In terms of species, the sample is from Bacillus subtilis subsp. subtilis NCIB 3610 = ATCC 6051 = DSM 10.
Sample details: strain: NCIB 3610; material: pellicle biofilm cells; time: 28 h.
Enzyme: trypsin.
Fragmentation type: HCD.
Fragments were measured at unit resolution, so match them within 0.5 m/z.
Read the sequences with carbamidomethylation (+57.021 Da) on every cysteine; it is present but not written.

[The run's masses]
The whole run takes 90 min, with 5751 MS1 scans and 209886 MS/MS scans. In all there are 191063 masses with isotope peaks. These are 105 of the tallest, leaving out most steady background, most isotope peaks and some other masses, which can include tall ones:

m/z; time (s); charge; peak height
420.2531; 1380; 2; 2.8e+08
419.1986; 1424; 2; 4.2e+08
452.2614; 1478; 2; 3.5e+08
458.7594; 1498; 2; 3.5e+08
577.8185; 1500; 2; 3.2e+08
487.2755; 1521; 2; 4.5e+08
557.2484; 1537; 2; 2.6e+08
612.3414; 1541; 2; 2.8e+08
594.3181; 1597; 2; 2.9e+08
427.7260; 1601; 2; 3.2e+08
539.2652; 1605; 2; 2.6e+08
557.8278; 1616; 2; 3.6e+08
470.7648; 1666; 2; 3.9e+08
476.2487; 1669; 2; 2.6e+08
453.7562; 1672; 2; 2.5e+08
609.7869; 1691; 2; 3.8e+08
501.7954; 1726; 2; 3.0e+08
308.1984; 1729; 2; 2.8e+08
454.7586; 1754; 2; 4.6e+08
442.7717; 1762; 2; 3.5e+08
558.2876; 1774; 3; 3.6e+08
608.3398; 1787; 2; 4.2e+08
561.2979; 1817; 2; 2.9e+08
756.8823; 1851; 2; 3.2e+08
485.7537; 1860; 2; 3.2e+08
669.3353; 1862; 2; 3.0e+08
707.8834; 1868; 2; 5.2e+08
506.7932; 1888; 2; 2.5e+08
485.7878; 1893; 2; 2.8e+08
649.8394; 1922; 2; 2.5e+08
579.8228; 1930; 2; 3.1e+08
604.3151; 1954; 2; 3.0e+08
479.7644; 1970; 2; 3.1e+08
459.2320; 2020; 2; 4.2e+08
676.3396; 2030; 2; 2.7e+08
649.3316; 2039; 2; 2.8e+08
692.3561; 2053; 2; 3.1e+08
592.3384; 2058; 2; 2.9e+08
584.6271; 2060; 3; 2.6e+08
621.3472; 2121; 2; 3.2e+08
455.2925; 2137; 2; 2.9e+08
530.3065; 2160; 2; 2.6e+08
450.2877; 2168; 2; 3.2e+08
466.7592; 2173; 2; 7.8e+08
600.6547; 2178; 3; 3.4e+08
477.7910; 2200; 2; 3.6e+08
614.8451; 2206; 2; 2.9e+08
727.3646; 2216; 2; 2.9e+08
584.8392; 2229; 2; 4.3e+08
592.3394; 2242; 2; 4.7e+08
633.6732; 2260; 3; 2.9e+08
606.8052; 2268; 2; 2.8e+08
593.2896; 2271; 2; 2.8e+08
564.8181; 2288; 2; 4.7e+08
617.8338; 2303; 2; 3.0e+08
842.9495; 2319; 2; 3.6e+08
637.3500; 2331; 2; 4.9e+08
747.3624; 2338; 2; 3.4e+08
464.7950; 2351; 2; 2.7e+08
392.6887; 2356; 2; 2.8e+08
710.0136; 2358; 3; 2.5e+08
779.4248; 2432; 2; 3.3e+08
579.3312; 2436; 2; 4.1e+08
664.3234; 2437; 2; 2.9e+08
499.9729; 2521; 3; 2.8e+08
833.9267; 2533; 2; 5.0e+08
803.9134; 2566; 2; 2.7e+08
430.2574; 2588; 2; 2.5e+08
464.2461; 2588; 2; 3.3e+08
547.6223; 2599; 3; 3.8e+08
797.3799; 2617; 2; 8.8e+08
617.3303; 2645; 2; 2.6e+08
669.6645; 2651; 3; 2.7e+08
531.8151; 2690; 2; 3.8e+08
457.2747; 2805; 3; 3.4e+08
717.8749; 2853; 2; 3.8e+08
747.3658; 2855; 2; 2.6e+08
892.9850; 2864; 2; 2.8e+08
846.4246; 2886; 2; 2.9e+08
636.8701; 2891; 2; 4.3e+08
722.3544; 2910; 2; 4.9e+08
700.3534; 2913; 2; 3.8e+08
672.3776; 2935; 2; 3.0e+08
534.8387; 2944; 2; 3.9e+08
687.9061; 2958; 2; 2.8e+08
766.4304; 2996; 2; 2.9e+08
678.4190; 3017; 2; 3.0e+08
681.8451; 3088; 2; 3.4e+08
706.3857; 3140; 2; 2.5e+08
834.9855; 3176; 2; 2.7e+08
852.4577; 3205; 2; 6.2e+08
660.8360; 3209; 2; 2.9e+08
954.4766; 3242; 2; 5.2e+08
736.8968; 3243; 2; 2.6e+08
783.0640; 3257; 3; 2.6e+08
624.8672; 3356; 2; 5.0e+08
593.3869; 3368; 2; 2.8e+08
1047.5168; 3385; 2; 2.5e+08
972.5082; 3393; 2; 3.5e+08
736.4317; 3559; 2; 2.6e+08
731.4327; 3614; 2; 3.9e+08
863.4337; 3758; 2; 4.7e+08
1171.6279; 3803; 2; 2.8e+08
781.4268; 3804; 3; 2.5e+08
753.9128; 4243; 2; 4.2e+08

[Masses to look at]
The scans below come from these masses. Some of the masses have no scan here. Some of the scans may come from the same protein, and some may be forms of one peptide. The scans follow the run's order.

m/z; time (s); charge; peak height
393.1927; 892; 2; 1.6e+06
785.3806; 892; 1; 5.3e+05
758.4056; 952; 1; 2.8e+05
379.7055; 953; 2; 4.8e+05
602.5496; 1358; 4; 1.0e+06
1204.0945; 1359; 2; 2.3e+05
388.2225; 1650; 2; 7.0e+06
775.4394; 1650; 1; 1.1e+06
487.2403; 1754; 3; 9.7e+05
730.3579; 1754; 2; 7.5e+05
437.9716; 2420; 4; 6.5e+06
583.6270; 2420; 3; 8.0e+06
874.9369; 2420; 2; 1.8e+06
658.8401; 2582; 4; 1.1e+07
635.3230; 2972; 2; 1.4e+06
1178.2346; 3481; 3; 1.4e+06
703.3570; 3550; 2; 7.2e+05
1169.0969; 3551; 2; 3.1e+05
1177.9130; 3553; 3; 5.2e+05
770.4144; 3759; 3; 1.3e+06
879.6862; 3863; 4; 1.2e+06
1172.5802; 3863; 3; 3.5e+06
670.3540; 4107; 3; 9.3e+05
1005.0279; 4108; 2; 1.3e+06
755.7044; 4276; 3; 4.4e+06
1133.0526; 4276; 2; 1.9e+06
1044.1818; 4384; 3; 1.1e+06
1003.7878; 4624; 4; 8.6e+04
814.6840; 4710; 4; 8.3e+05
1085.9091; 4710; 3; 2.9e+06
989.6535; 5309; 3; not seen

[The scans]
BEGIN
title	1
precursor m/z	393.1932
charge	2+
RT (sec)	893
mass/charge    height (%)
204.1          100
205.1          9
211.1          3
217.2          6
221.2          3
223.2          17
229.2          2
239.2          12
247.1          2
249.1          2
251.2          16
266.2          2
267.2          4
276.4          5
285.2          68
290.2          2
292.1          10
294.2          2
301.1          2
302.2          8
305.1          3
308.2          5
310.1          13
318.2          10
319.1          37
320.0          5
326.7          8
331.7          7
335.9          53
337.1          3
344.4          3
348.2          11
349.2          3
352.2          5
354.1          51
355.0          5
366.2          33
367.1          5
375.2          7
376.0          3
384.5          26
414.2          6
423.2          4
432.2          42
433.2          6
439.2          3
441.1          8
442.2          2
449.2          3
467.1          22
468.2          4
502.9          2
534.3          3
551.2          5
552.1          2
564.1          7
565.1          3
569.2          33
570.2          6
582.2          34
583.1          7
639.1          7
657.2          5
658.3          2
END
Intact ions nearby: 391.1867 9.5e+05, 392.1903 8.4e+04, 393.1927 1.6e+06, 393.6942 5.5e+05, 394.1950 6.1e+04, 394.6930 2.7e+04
Call: DTHIDGK
Probability: 0.99
From: Protein YloV (yloV, O34751)
Fragment matches: {"204.1": "y2", "319.1": "y3", "432.2": "y4", "569.2": "y5", "285.2": "y5(2+)", "335.9": "y6(2+)", "354.1": "b3", "467.1": "b4", "582.2": "b5", "551.2": "y5-18", "326.7": "y6-18(2+)", "449.2": "b4-18", "355.0": "b3 iso1", "433.2": "y4 iso1", "468.2": "b4 iso1", "552.1": "y5-18 iso1", "570.2": "y5 iso1", "583.1": "b5 iso1"}

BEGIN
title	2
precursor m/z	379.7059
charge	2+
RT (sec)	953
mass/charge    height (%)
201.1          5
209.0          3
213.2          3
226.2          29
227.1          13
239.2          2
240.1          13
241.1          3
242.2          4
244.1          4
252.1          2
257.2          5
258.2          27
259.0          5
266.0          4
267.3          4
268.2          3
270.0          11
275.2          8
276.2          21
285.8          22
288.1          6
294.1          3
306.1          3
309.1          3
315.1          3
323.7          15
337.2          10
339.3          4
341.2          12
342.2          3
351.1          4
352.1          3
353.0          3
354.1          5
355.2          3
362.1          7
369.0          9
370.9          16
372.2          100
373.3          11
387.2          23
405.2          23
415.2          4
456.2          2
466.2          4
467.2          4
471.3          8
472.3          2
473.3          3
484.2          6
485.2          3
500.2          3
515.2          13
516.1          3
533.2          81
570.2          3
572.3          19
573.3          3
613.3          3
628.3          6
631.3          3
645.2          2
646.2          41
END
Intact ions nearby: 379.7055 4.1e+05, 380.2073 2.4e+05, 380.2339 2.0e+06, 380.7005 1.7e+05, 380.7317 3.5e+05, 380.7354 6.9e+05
Call: GETVPQK
Probability: 0.99
From: Protein YloV (yloV, O34751)
Fragment matches: {"275.2": "y2", "372.2": "y3", "471.3": "y4", "572.3": "y5", "288.1": "b3", "387.2": "b4", "484.2": "b5", "258.2": "y2-17", "270.0": "b3-18", "466.2": "b5-18", "370.9": "p-18(2+)", "373.3": "y3 iso1", "472.3": "y4 iso1", "573.3": "y5 iso1"}

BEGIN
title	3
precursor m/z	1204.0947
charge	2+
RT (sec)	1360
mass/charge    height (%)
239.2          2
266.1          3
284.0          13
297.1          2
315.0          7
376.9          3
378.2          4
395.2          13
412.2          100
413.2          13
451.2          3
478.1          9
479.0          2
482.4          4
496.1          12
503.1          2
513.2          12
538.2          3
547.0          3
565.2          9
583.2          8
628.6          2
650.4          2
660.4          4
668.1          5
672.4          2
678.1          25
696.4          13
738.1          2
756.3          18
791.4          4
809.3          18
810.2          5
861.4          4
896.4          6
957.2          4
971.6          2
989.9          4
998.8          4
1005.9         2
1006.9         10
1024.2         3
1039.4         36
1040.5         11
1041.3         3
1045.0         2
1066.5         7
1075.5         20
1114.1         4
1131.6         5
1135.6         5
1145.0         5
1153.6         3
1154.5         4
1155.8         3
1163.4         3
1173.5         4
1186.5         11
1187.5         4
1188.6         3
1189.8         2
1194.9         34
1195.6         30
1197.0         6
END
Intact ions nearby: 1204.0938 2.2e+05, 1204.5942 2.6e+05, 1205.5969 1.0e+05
Call: EQHTSIISQESKPADNETPPAK
Probability: 0.99
From: Protein YloV (yloV, O34751)
Fragment matches: {"315.0": "y3", "412.2": "y4", "513.2": "y5", "756.3": "y7", "1039.4": "y10", "1006.9": "y19(2+)", "1075.5": "y20(2+)", "496.1": "b4", "583.2": "b5", "696.4": "b6", "809.3": "b7", "896.4": "b8", "1153.6": "b10", "297.1": "y3-18", "478.1": "b4-18", "565.2": "b5-18", "791.4": "b7-18", "1135.6": "b10-18", "395.2": "y4-17 or b3", "1194.9": "p-18(2+)", "413.2": "y4 iso1", "810.2": "b7 iso1", "1040.5": "y10 iso1"}

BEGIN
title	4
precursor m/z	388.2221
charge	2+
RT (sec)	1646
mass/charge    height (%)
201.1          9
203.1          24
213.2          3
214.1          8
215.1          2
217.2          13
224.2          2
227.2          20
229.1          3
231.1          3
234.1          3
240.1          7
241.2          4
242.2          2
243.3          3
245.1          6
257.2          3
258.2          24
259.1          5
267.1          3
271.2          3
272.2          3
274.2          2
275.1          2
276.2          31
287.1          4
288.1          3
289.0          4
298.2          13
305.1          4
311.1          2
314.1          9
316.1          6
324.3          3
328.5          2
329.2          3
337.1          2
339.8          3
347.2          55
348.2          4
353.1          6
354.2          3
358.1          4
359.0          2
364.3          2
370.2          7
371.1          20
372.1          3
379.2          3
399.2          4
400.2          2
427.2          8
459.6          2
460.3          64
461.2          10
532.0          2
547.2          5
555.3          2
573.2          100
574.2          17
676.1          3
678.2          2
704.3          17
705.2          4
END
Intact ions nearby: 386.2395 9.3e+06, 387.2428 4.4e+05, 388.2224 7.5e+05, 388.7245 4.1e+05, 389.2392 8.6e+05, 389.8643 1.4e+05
Call: AMILAEK
Probability: 0.99
From: Protein YloV (yloV, O34751)
Fragment matches: {"276.2": "y2", "347.2": "y3", "460.3": "y4", "573.2": "y5", "704.3": "y6", "203.1": "b2", "316.1": "b3", "258.2": "y2-18", "298.2": "b3-18", "461.2": "y4 iso1", "574.2": "y5 iso1", "705.2": "y6 iso1"}

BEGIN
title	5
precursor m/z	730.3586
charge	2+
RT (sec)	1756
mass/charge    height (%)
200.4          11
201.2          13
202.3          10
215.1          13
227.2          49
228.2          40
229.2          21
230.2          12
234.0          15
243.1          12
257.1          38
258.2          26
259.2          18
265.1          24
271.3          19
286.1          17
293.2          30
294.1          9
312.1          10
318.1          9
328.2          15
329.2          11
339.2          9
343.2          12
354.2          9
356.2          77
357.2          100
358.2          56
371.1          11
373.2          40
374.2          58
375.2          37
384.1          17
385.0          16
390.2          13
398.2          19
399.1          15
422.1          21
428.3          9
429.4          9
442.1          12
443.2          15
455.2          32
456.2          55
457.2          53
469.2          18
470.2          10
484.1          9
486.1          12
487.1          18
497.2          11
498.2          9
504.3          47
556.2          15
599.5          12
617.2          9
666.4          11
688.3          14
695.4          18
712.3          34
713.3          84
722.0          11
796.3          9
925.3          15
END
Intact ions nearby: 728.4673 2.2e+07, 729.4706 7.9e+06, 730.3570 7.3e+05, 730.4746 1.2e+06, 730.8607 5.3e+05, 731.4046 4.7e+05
Call: YEEIEVEIHNGK
Probability: 0.90
From: Protein YloV (yloV, O34751)
Fragment matches: {"318.1": "y3", "455.2": "y4", "796.3": "y7", "925.3": "y8", "293.2": "b2", "422.1": "b3", "265.1": "a2"}

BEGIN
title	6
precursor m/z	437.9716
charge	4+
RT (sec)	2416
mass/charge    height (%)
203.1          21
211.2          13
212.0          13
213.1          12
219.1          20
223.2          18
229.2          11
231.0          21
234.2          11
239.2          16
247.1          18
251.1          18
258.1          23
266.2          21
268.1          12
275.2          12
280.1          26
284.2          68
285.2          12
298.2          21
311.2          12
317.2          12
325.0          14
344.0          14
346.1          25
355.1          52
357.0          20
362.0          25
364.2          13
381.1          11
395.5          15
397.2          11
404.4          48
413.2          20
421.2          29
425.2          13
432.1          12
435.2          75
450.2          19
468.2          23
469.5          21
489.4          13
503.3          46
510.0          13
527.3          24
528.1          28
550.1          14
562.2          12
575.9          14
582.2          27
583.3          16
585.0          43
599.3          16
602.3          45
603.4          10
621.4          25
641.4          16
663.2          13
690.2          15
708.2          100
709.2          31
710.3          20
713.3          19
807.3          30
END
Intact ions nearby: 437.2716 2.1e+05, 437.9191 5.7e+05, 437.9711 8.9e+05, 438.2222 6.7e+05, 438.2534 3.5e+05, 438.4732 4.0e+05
Call: AVLPSLDDMVSAEHHK
Probability: 0.99
From: Protein YloV (yloV, O34751)
Fragment matches: {"421.2": "y3", "621.4": "y5", "708.2": "y6", "355.1": "y6(2+)", "807.3": "y7", "404.4": "y7(2+)", "585.0": "y10(2+)", "641.4": "y11(2+)", "381.1": "b4", "468.2": "b5", "266.2": "b3-18 or y2-18", "284.2": "y2 or b3", "709.2": "y6 iso1"}

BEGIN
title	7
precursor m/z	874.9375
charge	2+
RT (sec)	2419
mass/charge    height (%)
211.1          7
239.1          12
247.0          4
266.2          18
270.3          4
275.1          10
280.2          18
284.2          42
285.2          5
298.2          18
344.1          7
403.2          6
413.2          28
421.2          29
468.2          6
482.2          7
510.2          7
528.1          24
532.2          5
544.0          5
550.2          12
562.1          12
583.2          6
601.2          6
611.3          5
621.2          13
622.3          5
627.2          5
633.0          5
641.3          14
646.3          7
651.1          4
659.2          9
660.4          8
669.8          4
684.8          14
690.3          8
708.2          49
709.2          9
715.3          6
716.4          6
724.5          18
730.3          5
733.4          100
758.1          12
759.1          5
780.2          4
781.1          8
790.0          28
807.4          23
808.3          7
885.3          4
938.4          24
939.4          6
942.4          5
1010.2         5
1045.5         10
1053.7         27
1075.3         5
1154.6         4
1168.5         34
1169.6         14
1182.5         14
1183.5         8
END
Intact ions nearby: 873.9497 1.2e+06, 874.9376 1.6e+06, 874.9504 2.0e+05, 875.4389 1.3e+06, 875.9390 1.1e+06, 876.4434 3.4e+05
Same neutral mass as scan 6, in a different charge state and at about the same time. Recurring here: scan 6's b5, y3, y5, y6, y7 and y11(2+).
Call: AVLPSLDDMVSAEHHK
Probability: 0.99
From: Protein YloV (yloV, O34751)
Fragment matches: {"421.2": "y3", "550.2": "y4", "621.2": "y5", "708.2": "y6", "807.4": "y7", "938.4": "y8", "1168.5": "y10", "641.3": "y11(2+)", "684.8": "y12(2+)", "790.0": "y14(2+)", "468.2": "b5", "942.4": "b9", "403.2": "y3-18", "532.2": "y4-18", "690.3": "y6-18", "266.2": "b3-18 or y2-18", "284.2": "y2 or b3", "724.5": "y13-18(2+) or b14-18(2+)", "733.4": "y13(2+) or b14(2+)", "622.3": "y5 iso1", "709.2": "y6 iso1", "808.3": "y7 iso1", "939.4": "y8 iso1", "1169.6": "y10 iso1"}

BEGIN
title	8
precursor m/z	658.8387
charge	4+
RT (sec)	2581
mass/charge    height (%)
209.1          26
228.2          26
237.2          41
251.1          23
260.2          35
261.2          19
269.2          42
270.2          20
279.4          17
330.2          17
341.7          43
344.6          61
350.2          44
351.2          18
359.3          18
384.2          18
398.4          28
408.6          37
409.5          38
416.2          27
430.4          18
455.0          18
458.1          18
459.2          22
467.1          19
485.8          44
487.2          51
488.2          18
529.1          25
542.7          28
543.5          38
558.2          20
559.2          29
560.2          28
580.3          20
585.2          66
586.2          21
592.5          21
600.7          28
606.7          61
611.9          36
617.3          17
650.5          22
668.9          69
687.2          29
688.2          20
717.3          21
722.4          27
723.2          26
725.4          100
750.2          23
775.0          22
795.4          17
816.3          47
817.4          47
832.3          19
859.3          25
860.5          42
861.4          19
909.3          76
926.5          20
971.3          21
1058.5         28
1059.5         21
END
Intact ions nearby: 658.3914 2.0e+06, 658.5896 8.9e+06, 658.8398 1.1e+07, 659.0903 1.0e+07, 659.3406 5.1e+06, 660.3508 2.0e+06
Call: VHIHAEEPGNVLNYAQ(deam)HYGELIK
Probability: 0.80
Alternatives: VHIHAEEPGNVLN(deam)YAQHYGELIK (0.10)
From: Protein YloV (yloV, O34751)
Fragment matches (first sequence): {"260.2": "y2", "559.2": "y5", "722.4": "y6", "859.3": "y7", "430.4": "y7(2+)", "611.9": "y10(2+)", "668.9": "y11(2+)", "725.4": "y12(2+)", "775.0": "y13(2+)", "832.3": "y14(2+)", "860.5": "y15(2+)", "909.3": "y16(2+)", "606.7": "y16(3+)", "237.2": "b2", "350.2": "b3", "487.2": "b4", "558.2": "b5", "687.2": "b6", "816.3": "b7", "408.6": "b7(2+)", "485.8": "b9(2+)", "542.7": "b10(2+)", "592.5": "b11(2+)", "971.3": "y8-17", "209.1": "a2", "488.2": "b4 iso1"}

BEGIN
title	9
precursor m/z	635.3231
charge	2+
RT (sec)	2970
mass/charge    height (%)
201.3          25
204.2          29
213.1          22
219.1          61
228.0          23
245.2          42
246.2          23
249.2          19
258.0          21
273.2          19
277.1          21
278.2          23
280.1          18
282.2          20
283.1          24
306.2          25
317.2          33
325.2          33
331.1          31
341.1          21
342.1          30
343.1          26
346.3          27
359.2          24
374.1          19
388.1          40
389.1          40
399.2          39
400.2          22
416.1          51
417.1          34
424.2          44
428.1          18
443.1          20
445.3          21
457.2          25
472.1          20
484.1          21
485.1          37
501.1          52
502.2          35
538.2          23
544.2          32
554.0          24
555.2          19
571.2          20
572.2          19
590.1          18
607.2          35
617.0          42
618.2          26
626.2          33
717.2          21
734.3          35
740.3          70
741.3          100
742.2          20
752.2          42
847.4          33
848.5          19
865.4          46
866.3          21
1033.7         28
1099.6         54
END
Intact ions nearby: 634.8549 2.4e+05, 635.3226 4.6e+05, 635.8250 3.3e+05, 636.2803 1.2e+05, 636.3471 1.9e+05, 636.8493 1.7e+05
Call: QPLYSYIVSAE
Probability: 0.99
From: Protein YloV (yloV, O34751)
Fragment matches: {"219.1": "y2", "306.2": "y3", "752.2": "b6", "865.4": "b7", "484.1": "b4-18", "571.2": "b5-18", "734.3": "b6-18", "847.4": "b7-18", "626.2": "p-18(2+)", "848.5": "b7-18 iso1", "866.3": "b7 iso1"}

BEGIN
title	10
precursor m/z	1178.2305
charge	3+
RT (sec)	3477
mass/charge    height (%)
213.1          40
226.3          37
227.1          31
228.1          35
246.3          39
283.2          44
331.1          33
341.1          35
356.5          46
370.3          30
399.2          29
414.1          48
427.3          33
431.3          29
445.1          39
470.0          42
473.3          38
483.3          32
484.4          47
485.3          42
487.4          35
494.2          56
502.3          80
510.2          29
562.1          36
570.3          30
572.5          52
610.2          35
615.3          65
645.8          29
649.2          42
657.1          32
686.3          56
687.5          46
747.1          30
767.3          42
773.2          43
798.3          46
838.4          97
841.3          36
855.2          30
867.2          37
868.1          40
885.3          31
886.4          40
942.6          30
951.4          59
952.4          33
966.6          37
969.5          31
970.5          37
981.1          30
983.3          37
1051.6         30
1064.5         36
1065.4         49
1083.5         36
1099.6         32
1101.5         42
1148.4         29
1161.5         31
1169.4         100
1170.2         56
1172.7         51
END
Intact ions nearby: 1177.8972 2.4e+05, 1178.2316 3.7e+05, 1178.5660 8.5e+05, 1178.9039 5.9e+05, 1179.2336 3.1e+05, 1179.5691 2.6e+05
Call: TVPQGMSALLAFNPDQEAEANEAN(deam)M(ox)LSAIQQVK
Probability: 0.25
Alternatives: TVPQGMSALLAFN(deam)PDQEAEANEANM(ox)LSAIQQVK (0.20); TVPQGMSALLAFNPDQEAEANEANM(ox)LSAIQQVK as its M+1 isotope (0.15); TVPQGMSALLAFNPDQEAEAN(deam)EANM(ox)LSAIQQVK (0.05)
From: Protein YloV (yloV, O34751), if the peptide is right
Fragment matches (first sequence): {"502.3": "y4", "615.3": "y5", "686.3": "y6", "773.2": "y7", "886.4": "y8", "1148.4": "y10", "885.3": "b9", "228.1": "y2-18"}

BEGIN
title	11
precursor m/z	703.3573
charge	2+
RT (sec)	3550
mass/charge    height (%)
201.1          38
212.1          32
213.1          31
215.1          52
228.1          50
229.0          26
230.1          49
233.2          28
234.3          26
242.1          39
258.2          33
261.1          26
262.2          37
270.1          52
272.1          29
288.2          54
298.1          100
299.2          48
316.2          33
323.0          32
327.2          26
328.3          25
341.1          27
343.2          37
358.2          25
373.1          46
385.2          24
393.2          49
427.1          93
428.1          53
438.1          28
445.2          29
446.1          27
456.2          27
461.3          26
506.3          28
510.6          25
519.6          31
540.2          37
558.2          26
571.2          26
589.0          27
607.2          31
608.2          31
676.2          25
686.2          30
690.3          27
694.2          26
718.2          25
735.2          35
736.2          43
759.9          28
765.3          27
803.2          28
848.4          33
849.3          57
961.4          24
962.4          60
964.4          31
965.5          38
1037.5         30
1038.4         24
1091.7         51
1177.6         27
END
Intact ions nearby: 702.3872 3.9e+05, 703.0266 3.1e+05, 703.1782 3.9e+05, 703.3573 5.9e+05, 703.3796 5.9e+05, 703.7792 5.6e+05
Call: EWELLQTIMDK
Probability: 0.99
From: Putative binding protein YtlA (ytlA, C0SP84)
Fragment matches: {"262.2": "y2", "393.2": "y3", "506.3": "y4", "607.2": "y5", "735.2": "y6", "848.4": "y7", "961.4": "y8", "316.2": "b2", "445.2": "b3", "558.2": "b4", "718.2": "y6-17", "298.1": "b2-18", "427.1": "b3-18", "540.2": "b4-18", "288.2": "a2", "694.2": "p-18(2+)"}

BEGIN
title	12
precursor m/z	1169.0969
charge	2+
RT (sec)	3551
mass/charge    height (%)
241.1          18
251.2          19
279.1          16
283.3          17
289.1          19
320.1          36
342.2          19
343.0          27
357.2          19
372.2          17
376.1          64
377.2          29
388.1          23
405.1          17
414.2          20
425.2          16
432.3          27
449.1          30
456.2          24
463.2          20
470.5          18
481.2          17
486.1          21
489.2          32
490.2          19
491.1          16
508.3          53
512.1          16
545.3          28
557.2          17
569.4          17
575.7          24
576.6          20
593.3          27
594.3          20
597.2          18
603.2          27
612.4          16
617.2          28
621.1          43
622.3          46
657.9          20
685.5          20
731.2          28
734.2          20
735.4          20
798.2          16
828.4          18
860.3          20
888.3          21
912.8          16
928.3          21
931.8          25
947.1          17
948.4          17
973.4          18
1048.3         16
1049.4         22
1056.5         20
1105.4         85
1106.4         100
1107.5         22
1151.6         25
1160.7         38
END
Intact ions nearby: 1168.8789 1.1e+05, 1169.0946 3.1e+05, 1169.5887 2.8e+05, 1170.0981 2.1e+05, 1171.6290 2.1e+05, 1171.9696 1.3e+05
Call: GDFMGILNGTIIGTSENQLSAAK
Probability: 0.99
From: Protein YloV (yloV, O34751)
Fragment matches: {"289.1": "y3", "376.1": "y4", "489.2": "y5", "617.2": "y6", "731.2": "y7", "860.3": "y8", "1048.3": "y10", "1105.4": "y11", "320.1": "b3", "621.1": "b6", "734.2": "b7", "603.2": "b6-18", "888.3": "b9-17"}

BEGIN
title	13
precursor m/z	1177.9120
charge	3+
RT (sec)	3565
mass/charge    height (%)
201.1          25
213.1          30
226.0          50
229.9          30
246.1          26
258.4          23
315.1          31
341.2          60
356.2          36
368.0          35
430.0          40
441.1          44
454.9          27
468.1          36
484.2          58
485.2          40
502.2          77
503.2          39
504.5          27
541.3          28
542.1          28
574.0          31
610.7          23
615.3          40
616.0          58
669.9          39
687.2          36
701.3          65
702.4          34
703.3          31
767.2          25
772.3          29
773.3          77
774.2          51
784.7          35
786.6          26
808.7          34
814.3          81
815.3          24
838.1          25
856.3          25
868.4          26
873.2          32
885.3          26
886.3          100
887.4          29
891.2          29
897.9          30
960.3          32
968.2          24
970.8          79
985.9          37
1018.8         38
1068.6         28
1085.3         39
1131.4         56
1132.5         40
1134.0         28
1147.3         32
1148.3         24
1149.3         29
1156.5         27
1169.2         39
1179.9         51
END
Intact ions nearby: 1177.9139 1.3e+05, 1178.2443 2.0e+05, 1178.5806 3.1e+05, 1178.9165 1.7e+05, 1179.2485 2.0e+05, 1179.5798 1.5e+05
Call: TVPQGMSALLAFNPDQEAEANEANM(ox)LSAIQQVK
Probability: 0.85
From: Protein YloV (yloV, O34751)
Fragment matches: {"246.1": "y2", "502.2": "y4", "615.3": "y5", "773.3": "y7", "201.1": "b2", "701.3": "b7", "772.3": "b8", "885.3": "b9", "356.2": "y3-18", "484.2": "y4-18", "891.2": "b17-18(2+)", "868.4": "b9-17 or y8-18", "702.4": "b7 iso1"}

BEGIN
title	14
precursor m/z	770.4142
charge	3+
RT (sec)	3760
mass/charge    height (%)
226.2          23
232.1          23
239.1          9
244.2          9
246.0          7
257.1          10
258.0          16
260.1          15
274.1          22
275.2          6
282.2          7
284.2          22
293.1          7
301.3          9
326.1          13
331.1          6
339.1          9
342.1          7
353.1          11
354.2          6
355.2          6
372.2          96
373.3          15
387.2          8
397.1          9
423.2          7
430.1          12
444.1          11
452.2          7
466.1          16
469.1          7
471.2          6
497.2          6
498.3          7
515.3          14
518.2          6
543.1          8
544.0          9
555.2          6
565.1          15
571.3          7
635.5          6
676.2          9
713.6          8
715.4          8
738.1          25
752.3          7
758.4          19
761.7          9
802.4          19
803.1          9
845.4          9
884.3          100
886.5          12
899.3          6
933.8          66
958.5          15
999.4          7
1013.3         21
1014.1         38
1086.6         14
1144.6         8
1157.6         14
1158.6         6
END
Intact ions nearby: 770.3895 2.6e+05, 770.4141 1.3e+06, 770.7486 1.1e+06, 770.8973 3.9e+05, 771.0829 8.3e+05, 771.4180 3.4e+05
Call: GLLCVYEGFLASLKGETVPQK
Probability: 0.99
From: Protein YloV (yloV, O34751)
Fragment matches: {"372.2": "y3", "471.2": "y4", "758.4": "y7", "886.5": "y8", "999.4": "y9", "1086.6": "y10", "544.0": "y10(2+)", "1157.6": "y11", "738.1": "y14(2+)", "802.4": "y15(2+)", "884.3": "y16(2+)", "933.8": "y17(2+)", "676.2": "y18(3+)", "284.2": "b3", "444.1": "b4", "257.1": "y2-18", "355.2": "y3-17", "555.2": "y5-17", "515.3": "a5", "373.3": "y3 iso1", "1158.6": "y11 iso1"}

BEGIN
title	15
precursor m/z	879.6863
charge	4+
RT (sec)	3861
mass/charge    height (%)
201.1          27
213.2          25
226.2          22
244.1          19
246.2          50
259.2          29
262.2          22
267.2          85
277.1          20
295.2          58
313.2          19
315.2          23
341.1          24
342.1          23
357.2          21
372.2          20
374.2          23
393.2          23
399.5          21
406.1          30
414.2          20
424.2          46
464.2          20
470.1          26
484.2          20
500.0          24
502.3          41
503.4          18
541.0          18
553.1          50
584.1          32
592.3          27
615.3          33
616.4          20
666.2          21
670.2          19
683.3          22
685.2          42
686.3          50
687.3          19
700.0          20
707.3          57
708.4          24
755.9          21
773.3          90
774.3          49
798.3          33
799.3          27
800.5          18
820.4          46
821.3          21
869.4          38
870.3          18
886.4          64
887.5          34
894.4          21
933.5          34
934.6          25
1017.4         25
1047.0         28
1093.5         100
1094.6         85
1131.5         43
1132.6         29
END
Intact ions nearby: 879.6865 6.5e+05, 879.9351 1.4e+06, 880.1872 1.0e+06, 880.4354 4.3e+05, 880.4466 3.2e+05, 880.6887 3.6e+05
Relative to scan 13, this peptide measures about 16.00 Da lighter. Shared peaks include scan 13's b2, y2, y4, y5 and y7.
Call: TVPQGMSALLAFNPDQEAEANEANMLSAIQQVK
Probability: 0.90
From: Protein YloV (yloV, O34751)
Fragment matches: {"246.2": "y2", "374.2": "y3", "502.3": "y4", "615.3": "y5", "686.3": "y6", "773.3": "y7", "886.4": "y8", "1017.4": "y9", "1131.5": "y10", "201.1": "b2", "484.2": "y4-18", "683.3": "b7-18", "1093.5": "y20(2+) or b21(2+)", "503.4": "y4 iso1", "687.3": "y6 iso1", "774.3": "y7 iso1", "887.5": "y8 iso1", "1132.6": "y10 iso1"}

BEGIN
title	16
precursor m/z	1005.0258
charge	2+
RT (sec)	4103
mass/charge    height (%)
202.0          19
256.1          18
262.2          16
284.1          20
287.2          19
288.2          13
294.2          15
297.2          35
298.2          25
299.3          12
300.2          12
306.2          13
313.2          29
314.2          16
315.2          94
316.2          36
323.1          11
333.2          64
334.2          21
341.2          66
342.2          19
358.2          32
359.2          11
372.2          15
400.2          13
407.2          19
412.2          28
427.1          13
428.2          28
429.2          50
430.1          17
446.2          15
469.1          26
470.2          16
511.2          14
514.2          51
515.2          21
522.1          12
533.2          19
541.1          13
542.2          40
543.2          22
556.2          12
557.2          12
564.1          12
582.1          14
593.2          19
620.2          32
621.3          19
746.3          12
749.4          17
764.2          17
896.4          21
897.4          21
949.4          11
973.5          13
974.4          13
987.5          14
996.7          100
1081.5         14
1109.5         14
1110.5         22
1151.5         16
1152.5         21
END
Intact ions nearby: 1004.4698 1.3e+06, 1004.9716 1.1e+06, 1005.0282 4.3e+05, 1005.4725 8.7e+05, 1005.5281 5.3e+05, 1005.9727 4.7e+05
Call: QPYGIVTVAMGEGIADLFK
Probability: 0.90
From: Protein YloV (yloV, O34751)
Fragment matches: {"294.2": "y2", "407.2": "y3", "522.1": "y4", "593.2": "y5", "949.4": "y9", "1151.5": "y11", "446.2": "b4", "746.3": "y7-17", "372.2": "b3-17", "428.2": "b4-18", "429.2": "b4-17", "542.2": "b5-17", "541.1": "y10(2+) or b5-18", "430.1": "b4-17 iso1"}

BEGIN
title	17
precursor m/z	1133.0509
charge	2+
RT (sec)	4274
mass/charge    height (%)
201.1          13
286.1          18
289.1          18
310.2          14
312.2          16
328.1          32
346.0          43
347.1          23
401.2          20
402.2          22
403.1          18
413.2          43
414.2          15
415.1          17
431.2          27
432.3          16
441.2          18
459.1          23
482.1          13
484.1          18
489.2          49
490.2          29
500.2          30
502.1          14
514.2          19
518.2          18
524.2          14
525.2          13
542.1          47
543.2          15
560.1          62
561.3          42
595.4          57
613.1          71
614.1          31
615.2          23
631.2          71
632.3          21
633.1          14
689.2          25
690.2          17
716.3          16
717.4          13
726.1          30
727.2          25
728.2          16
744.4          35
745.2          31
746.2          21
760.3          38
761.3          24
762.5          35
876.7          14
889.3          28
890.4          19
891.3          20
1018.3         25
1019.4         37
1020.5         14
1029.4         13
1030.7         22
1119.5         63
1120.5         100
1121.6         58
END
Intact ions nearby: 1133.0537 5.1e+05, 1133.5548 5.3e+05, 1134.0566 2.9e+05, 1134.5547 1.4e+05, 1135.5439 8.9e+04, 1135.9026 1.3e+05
Call: ETDITALMTAVTEEAEASLNR
Probability: 0.99
From: Protein YloV (yloV, O34751)
Fragment matches: {"289.1": "y2", "402.2": "y3", "489.2": "y4", "689.2": "y6", "760.3": "y7", "889.3": "y8", "1018.3": "y9", "1119.5": "y10", "346.0": "b3", "459.1": "b4", "631.2": "b6", "744.4": "b7", "542.1": "b5-18", "613.1": "b6-18", "1029.4": "b10-18", "716.3": "a7", "560.1": "b5 or y5", "614.1": "b6-18 iso1", "632.3": "b6 iso1", "761.3": "y7 iso1", "890.4": "y8 iso1"}

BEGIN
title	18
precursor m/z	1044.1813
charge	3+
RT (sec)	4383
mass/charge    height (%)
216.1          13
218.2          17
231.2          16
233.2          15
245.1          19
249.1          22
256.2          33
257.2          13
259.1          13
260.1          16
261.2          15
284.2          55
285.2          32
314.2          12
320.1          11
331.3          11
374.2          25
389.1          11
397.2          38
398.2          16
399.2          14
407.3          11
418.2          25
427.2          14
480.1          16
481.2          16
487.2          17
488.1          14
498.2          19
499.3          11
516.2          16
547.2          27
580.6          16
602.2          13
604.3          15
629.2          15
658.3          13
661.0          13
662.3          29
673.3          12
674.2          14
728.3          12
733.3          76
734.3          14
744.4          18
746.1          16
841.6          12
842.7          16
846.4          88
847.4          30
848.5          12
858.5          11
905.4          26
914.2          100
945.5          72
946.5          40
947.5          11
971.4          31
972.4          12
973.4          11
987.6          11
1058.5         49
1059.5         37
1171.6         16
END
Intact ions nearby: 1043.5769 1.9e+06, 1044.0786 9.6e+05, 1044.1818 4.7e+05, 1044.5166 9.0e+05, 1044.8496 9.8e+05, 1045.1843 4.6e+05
Call: EFDEGTFRQDLSQFGDSLLVIADESLAK
Probability: 0.90
From: Protein YloV (yloV, O34751)
Fragment matches: {"218.2": "y2", "331.3": "y3", "418.2": "y4", "547.2": "y5", "662.3": "y6", "733.3": "y7", "846.4": "y8", "945.5": "y9", "1058.5": "y10", "1171.6": "y11", "314.2": "y3-17", "259.1": "b2-18", "971.4": "b17-18(2+)", "249.1": "a2", "734.3": "y7 iso1", "847.4": "y8 iso1", "946.5": "y9 iso1", "1059.5": "y10 iso1"}

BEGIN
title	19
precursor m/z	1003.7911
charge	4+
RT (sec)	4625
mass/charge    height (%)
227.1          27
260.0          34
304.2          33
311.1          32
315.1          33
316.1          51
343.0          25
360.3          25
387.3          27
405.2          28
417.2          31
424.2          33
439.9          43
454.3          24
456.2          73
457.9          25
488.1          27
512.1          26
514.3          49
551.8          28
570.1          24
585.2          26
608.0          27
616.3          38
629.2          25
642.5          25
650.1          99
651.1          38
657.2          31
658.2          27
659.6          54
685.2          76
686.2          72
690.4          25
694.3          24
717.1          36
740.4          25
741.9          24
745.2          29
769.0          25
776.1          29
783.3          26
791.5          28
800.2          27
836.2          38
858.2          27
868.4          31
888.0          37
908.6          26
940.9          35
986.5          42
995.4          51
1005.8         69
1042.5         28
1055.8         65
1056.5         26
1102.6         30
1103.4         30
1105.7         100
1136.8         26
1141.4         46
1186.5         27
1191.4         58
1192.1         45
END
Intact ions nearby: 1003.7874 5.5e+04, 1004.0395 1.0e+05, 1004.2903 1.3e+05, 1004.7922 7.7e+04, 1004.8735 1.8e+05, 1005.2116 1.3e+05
Call: AMILAEKETDITALMTAVTEEAEASLNRTPELLPVLK
Probability: 0.90
From: Protein YloV (yloV, O34751)
Fragment matches: {"260.0": "y2", "456.2": "y4", "908.6": "y8", "776.1": "y14(2+)", "1055.8": "y19(2+)", "1191.4": "y22(2+)", "316.1": "b3", "629.2": "b6", "1102.6": "b10", "551.8": "b10(2+)", "694.3": "b13(2+)", "1186.5": "b33(3+)", "740.4": "b7-17 or y13(2+)"}

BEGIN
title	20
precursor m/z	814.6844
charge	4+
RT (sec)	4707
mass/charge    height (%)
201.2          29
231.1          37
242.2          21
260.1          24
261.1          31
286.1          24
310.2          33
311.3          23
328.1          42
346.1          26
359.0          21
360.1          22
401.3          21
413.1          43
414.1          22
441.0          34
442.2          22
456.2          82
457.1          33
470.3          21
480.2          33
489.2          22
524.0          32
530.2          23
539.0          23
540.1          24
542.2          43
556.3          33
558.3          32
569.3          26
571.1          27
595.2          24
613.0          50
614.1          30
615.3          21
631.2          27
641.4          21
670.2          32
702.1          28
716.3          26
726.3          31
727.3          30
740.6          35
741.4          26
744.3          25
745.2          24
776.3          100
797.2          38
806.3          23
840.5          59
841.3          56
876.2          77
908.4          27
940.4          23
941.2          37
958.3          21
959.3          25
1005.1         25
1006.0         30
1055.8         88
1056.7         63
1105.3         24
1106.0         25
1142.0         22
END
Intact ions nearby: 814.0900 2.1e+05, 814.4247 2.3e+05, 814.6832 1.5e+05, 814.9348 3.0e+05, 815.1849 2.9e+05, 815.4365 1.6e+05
Compared with scan 19, this peptide measures about 756.43 Da lighter. Recurring here: scan 19's y2, y4, y8, y14(2+) and y19(2+). Shifted by that mass: that scan's b10 to 346.1 (b3 here).
Call: ETDITALMTAVTEEAEASLNRTPELLPVLK
Probability: 0.99
From: Protein YloV (yloV, O34751)
Fragment matches: {"260.1": "y2", "359.0": "y3", "456.2": "y4", "569.3": "y5", "908.4": "y8", "740.6": "y13(2+)", "776.3": "y14(2+)", "840.5": "y15(2+)", "876.2": "y16(2+)", "940.4": "y17(2+)", "1005.1": "y18(2+)", "1055.8": "y19(2+)", "1105.3": "y20(2+)", "231.1": "b2", "346.1": "b3", "631.2": "b6", "744.3": "b7", "242.2": "y2-18", "457.1": "y4 iso1"}

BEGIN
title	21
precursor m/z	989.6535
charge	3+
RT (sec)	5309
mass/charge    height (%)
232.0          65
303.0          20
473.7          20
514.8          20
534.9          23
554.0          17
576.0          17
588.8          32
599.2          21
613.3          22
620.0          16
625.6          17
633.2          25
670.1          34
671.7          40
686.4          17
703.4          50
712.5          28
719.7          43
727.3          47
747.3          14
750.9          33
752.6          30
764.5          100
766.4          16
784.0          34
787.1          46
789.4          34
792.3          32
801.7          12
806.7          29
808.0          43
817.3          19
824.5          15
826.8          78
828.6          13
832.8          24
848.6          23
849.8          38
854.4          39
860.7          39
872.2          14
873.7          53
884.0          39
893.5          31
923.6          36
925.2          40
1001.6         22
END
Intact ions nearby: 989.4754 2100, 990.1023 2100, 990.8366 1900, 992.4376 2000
Call: no reliable match

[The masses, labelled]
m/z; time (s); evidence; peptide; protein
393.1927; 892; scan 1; DTHIDGK; yloV
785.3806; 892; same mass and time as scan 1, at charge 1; DTHIDGK; yloV
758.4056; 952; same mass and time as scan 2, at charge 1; GETVPQK; yloV
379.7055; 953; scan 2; GETVPQK; yloV
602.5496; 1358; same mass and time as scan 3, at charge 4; EQHTSIISQESKPADNETPPAK; yloV
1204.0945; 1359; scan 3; EQHTSIISQESKPADNETPPAK; yloV
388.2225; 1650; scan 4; AMILAEK; yloV
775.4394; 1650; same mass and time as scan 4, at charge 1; AMILAEK; yloV
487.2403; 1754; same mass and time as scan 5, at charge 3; YEEIEVEIHNGK; yloV
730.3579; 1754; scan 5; YEEIEVEIHNGK; yloV
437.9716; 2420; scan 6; AVLPSLDDMVSAEHHK; yloV
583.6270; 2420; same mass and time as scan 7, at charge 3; AVLPSLDDMVSAEHHK; yloV
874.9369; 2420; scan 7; AVLPSLDDMVSAEHHK; yloV
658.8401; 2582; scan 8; VHIHAEEPGNVLNYAQ(deam)HYGELIK (site uncertain); yloV
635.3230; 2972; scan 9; QPLYSYIVSAE; yloV
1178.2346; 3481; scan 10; TVPQGMSALLAFNPDQEAEANEAN(deam)M(ox)LSAIQQVK (only a guess); yloV, if the peptide is right
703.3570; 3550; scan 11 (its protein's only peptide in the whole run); EWELLQTIMDK; ytlA (rests on one peptide)
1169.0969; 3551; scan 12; GDFMGILNGTIIGTSENQLSAAK; yloV
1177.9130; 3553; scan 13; TVPQGMSALLAFNPDQEAEANEANM(ox)LSAIQQVK; yloV
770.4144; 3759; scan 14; GLLCVYEGFLASLKGETVPQK; yloV
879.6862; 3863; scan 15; TVPQGMSALLAFNPDQEAEANEANMLSAIQQVK; yloV
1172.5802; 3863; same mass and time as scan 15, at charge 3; TVPQGMSALLAFNPDQEAEANEANMLSAIQQVK; yloV
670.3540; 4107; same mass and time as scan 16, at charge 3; QPYGIVTVAMGEGIADLFK; yloV
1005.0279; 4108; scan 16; QPYGIVTVAMGEGIADLFK; yloV
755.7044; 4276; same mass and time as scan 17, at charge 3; ETDITALMTAVTEEAEASLNR; yloV
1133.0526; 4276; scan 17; ETDITALMTAVTEEAEASLNR; yloV
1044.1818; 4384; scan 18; EFDEGTFRQDLSQFGDSLLVIADESLAK; yloV
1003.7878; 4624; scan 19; AMILAEKETDITALMTAVTEEAEASLNRTPELLPVLK; yloV
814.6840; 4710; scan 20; ETDITALMTAVTEEAEASLNRTPELLPVLK; yloV
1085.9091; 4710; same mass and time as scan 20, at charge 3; ETDITALMTAVTEEAEASLNRTPELLPVLK; yloV
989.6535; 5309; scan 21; no label; -

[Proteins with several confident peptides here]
- Scans 1, 2, 3, 4, 5, 6, 7, 8, 9, 12, 13, 14, 15, 16, 17, 18, 19 and 20: 16 peptides of Protein YloV (yloV, O34751). These scans cover residues 144-180, 191-227, 256-306, 314-354, 418-450, 460-466, 471-493 and 531-553 of its 553 residues. Scan 10 may belong here too.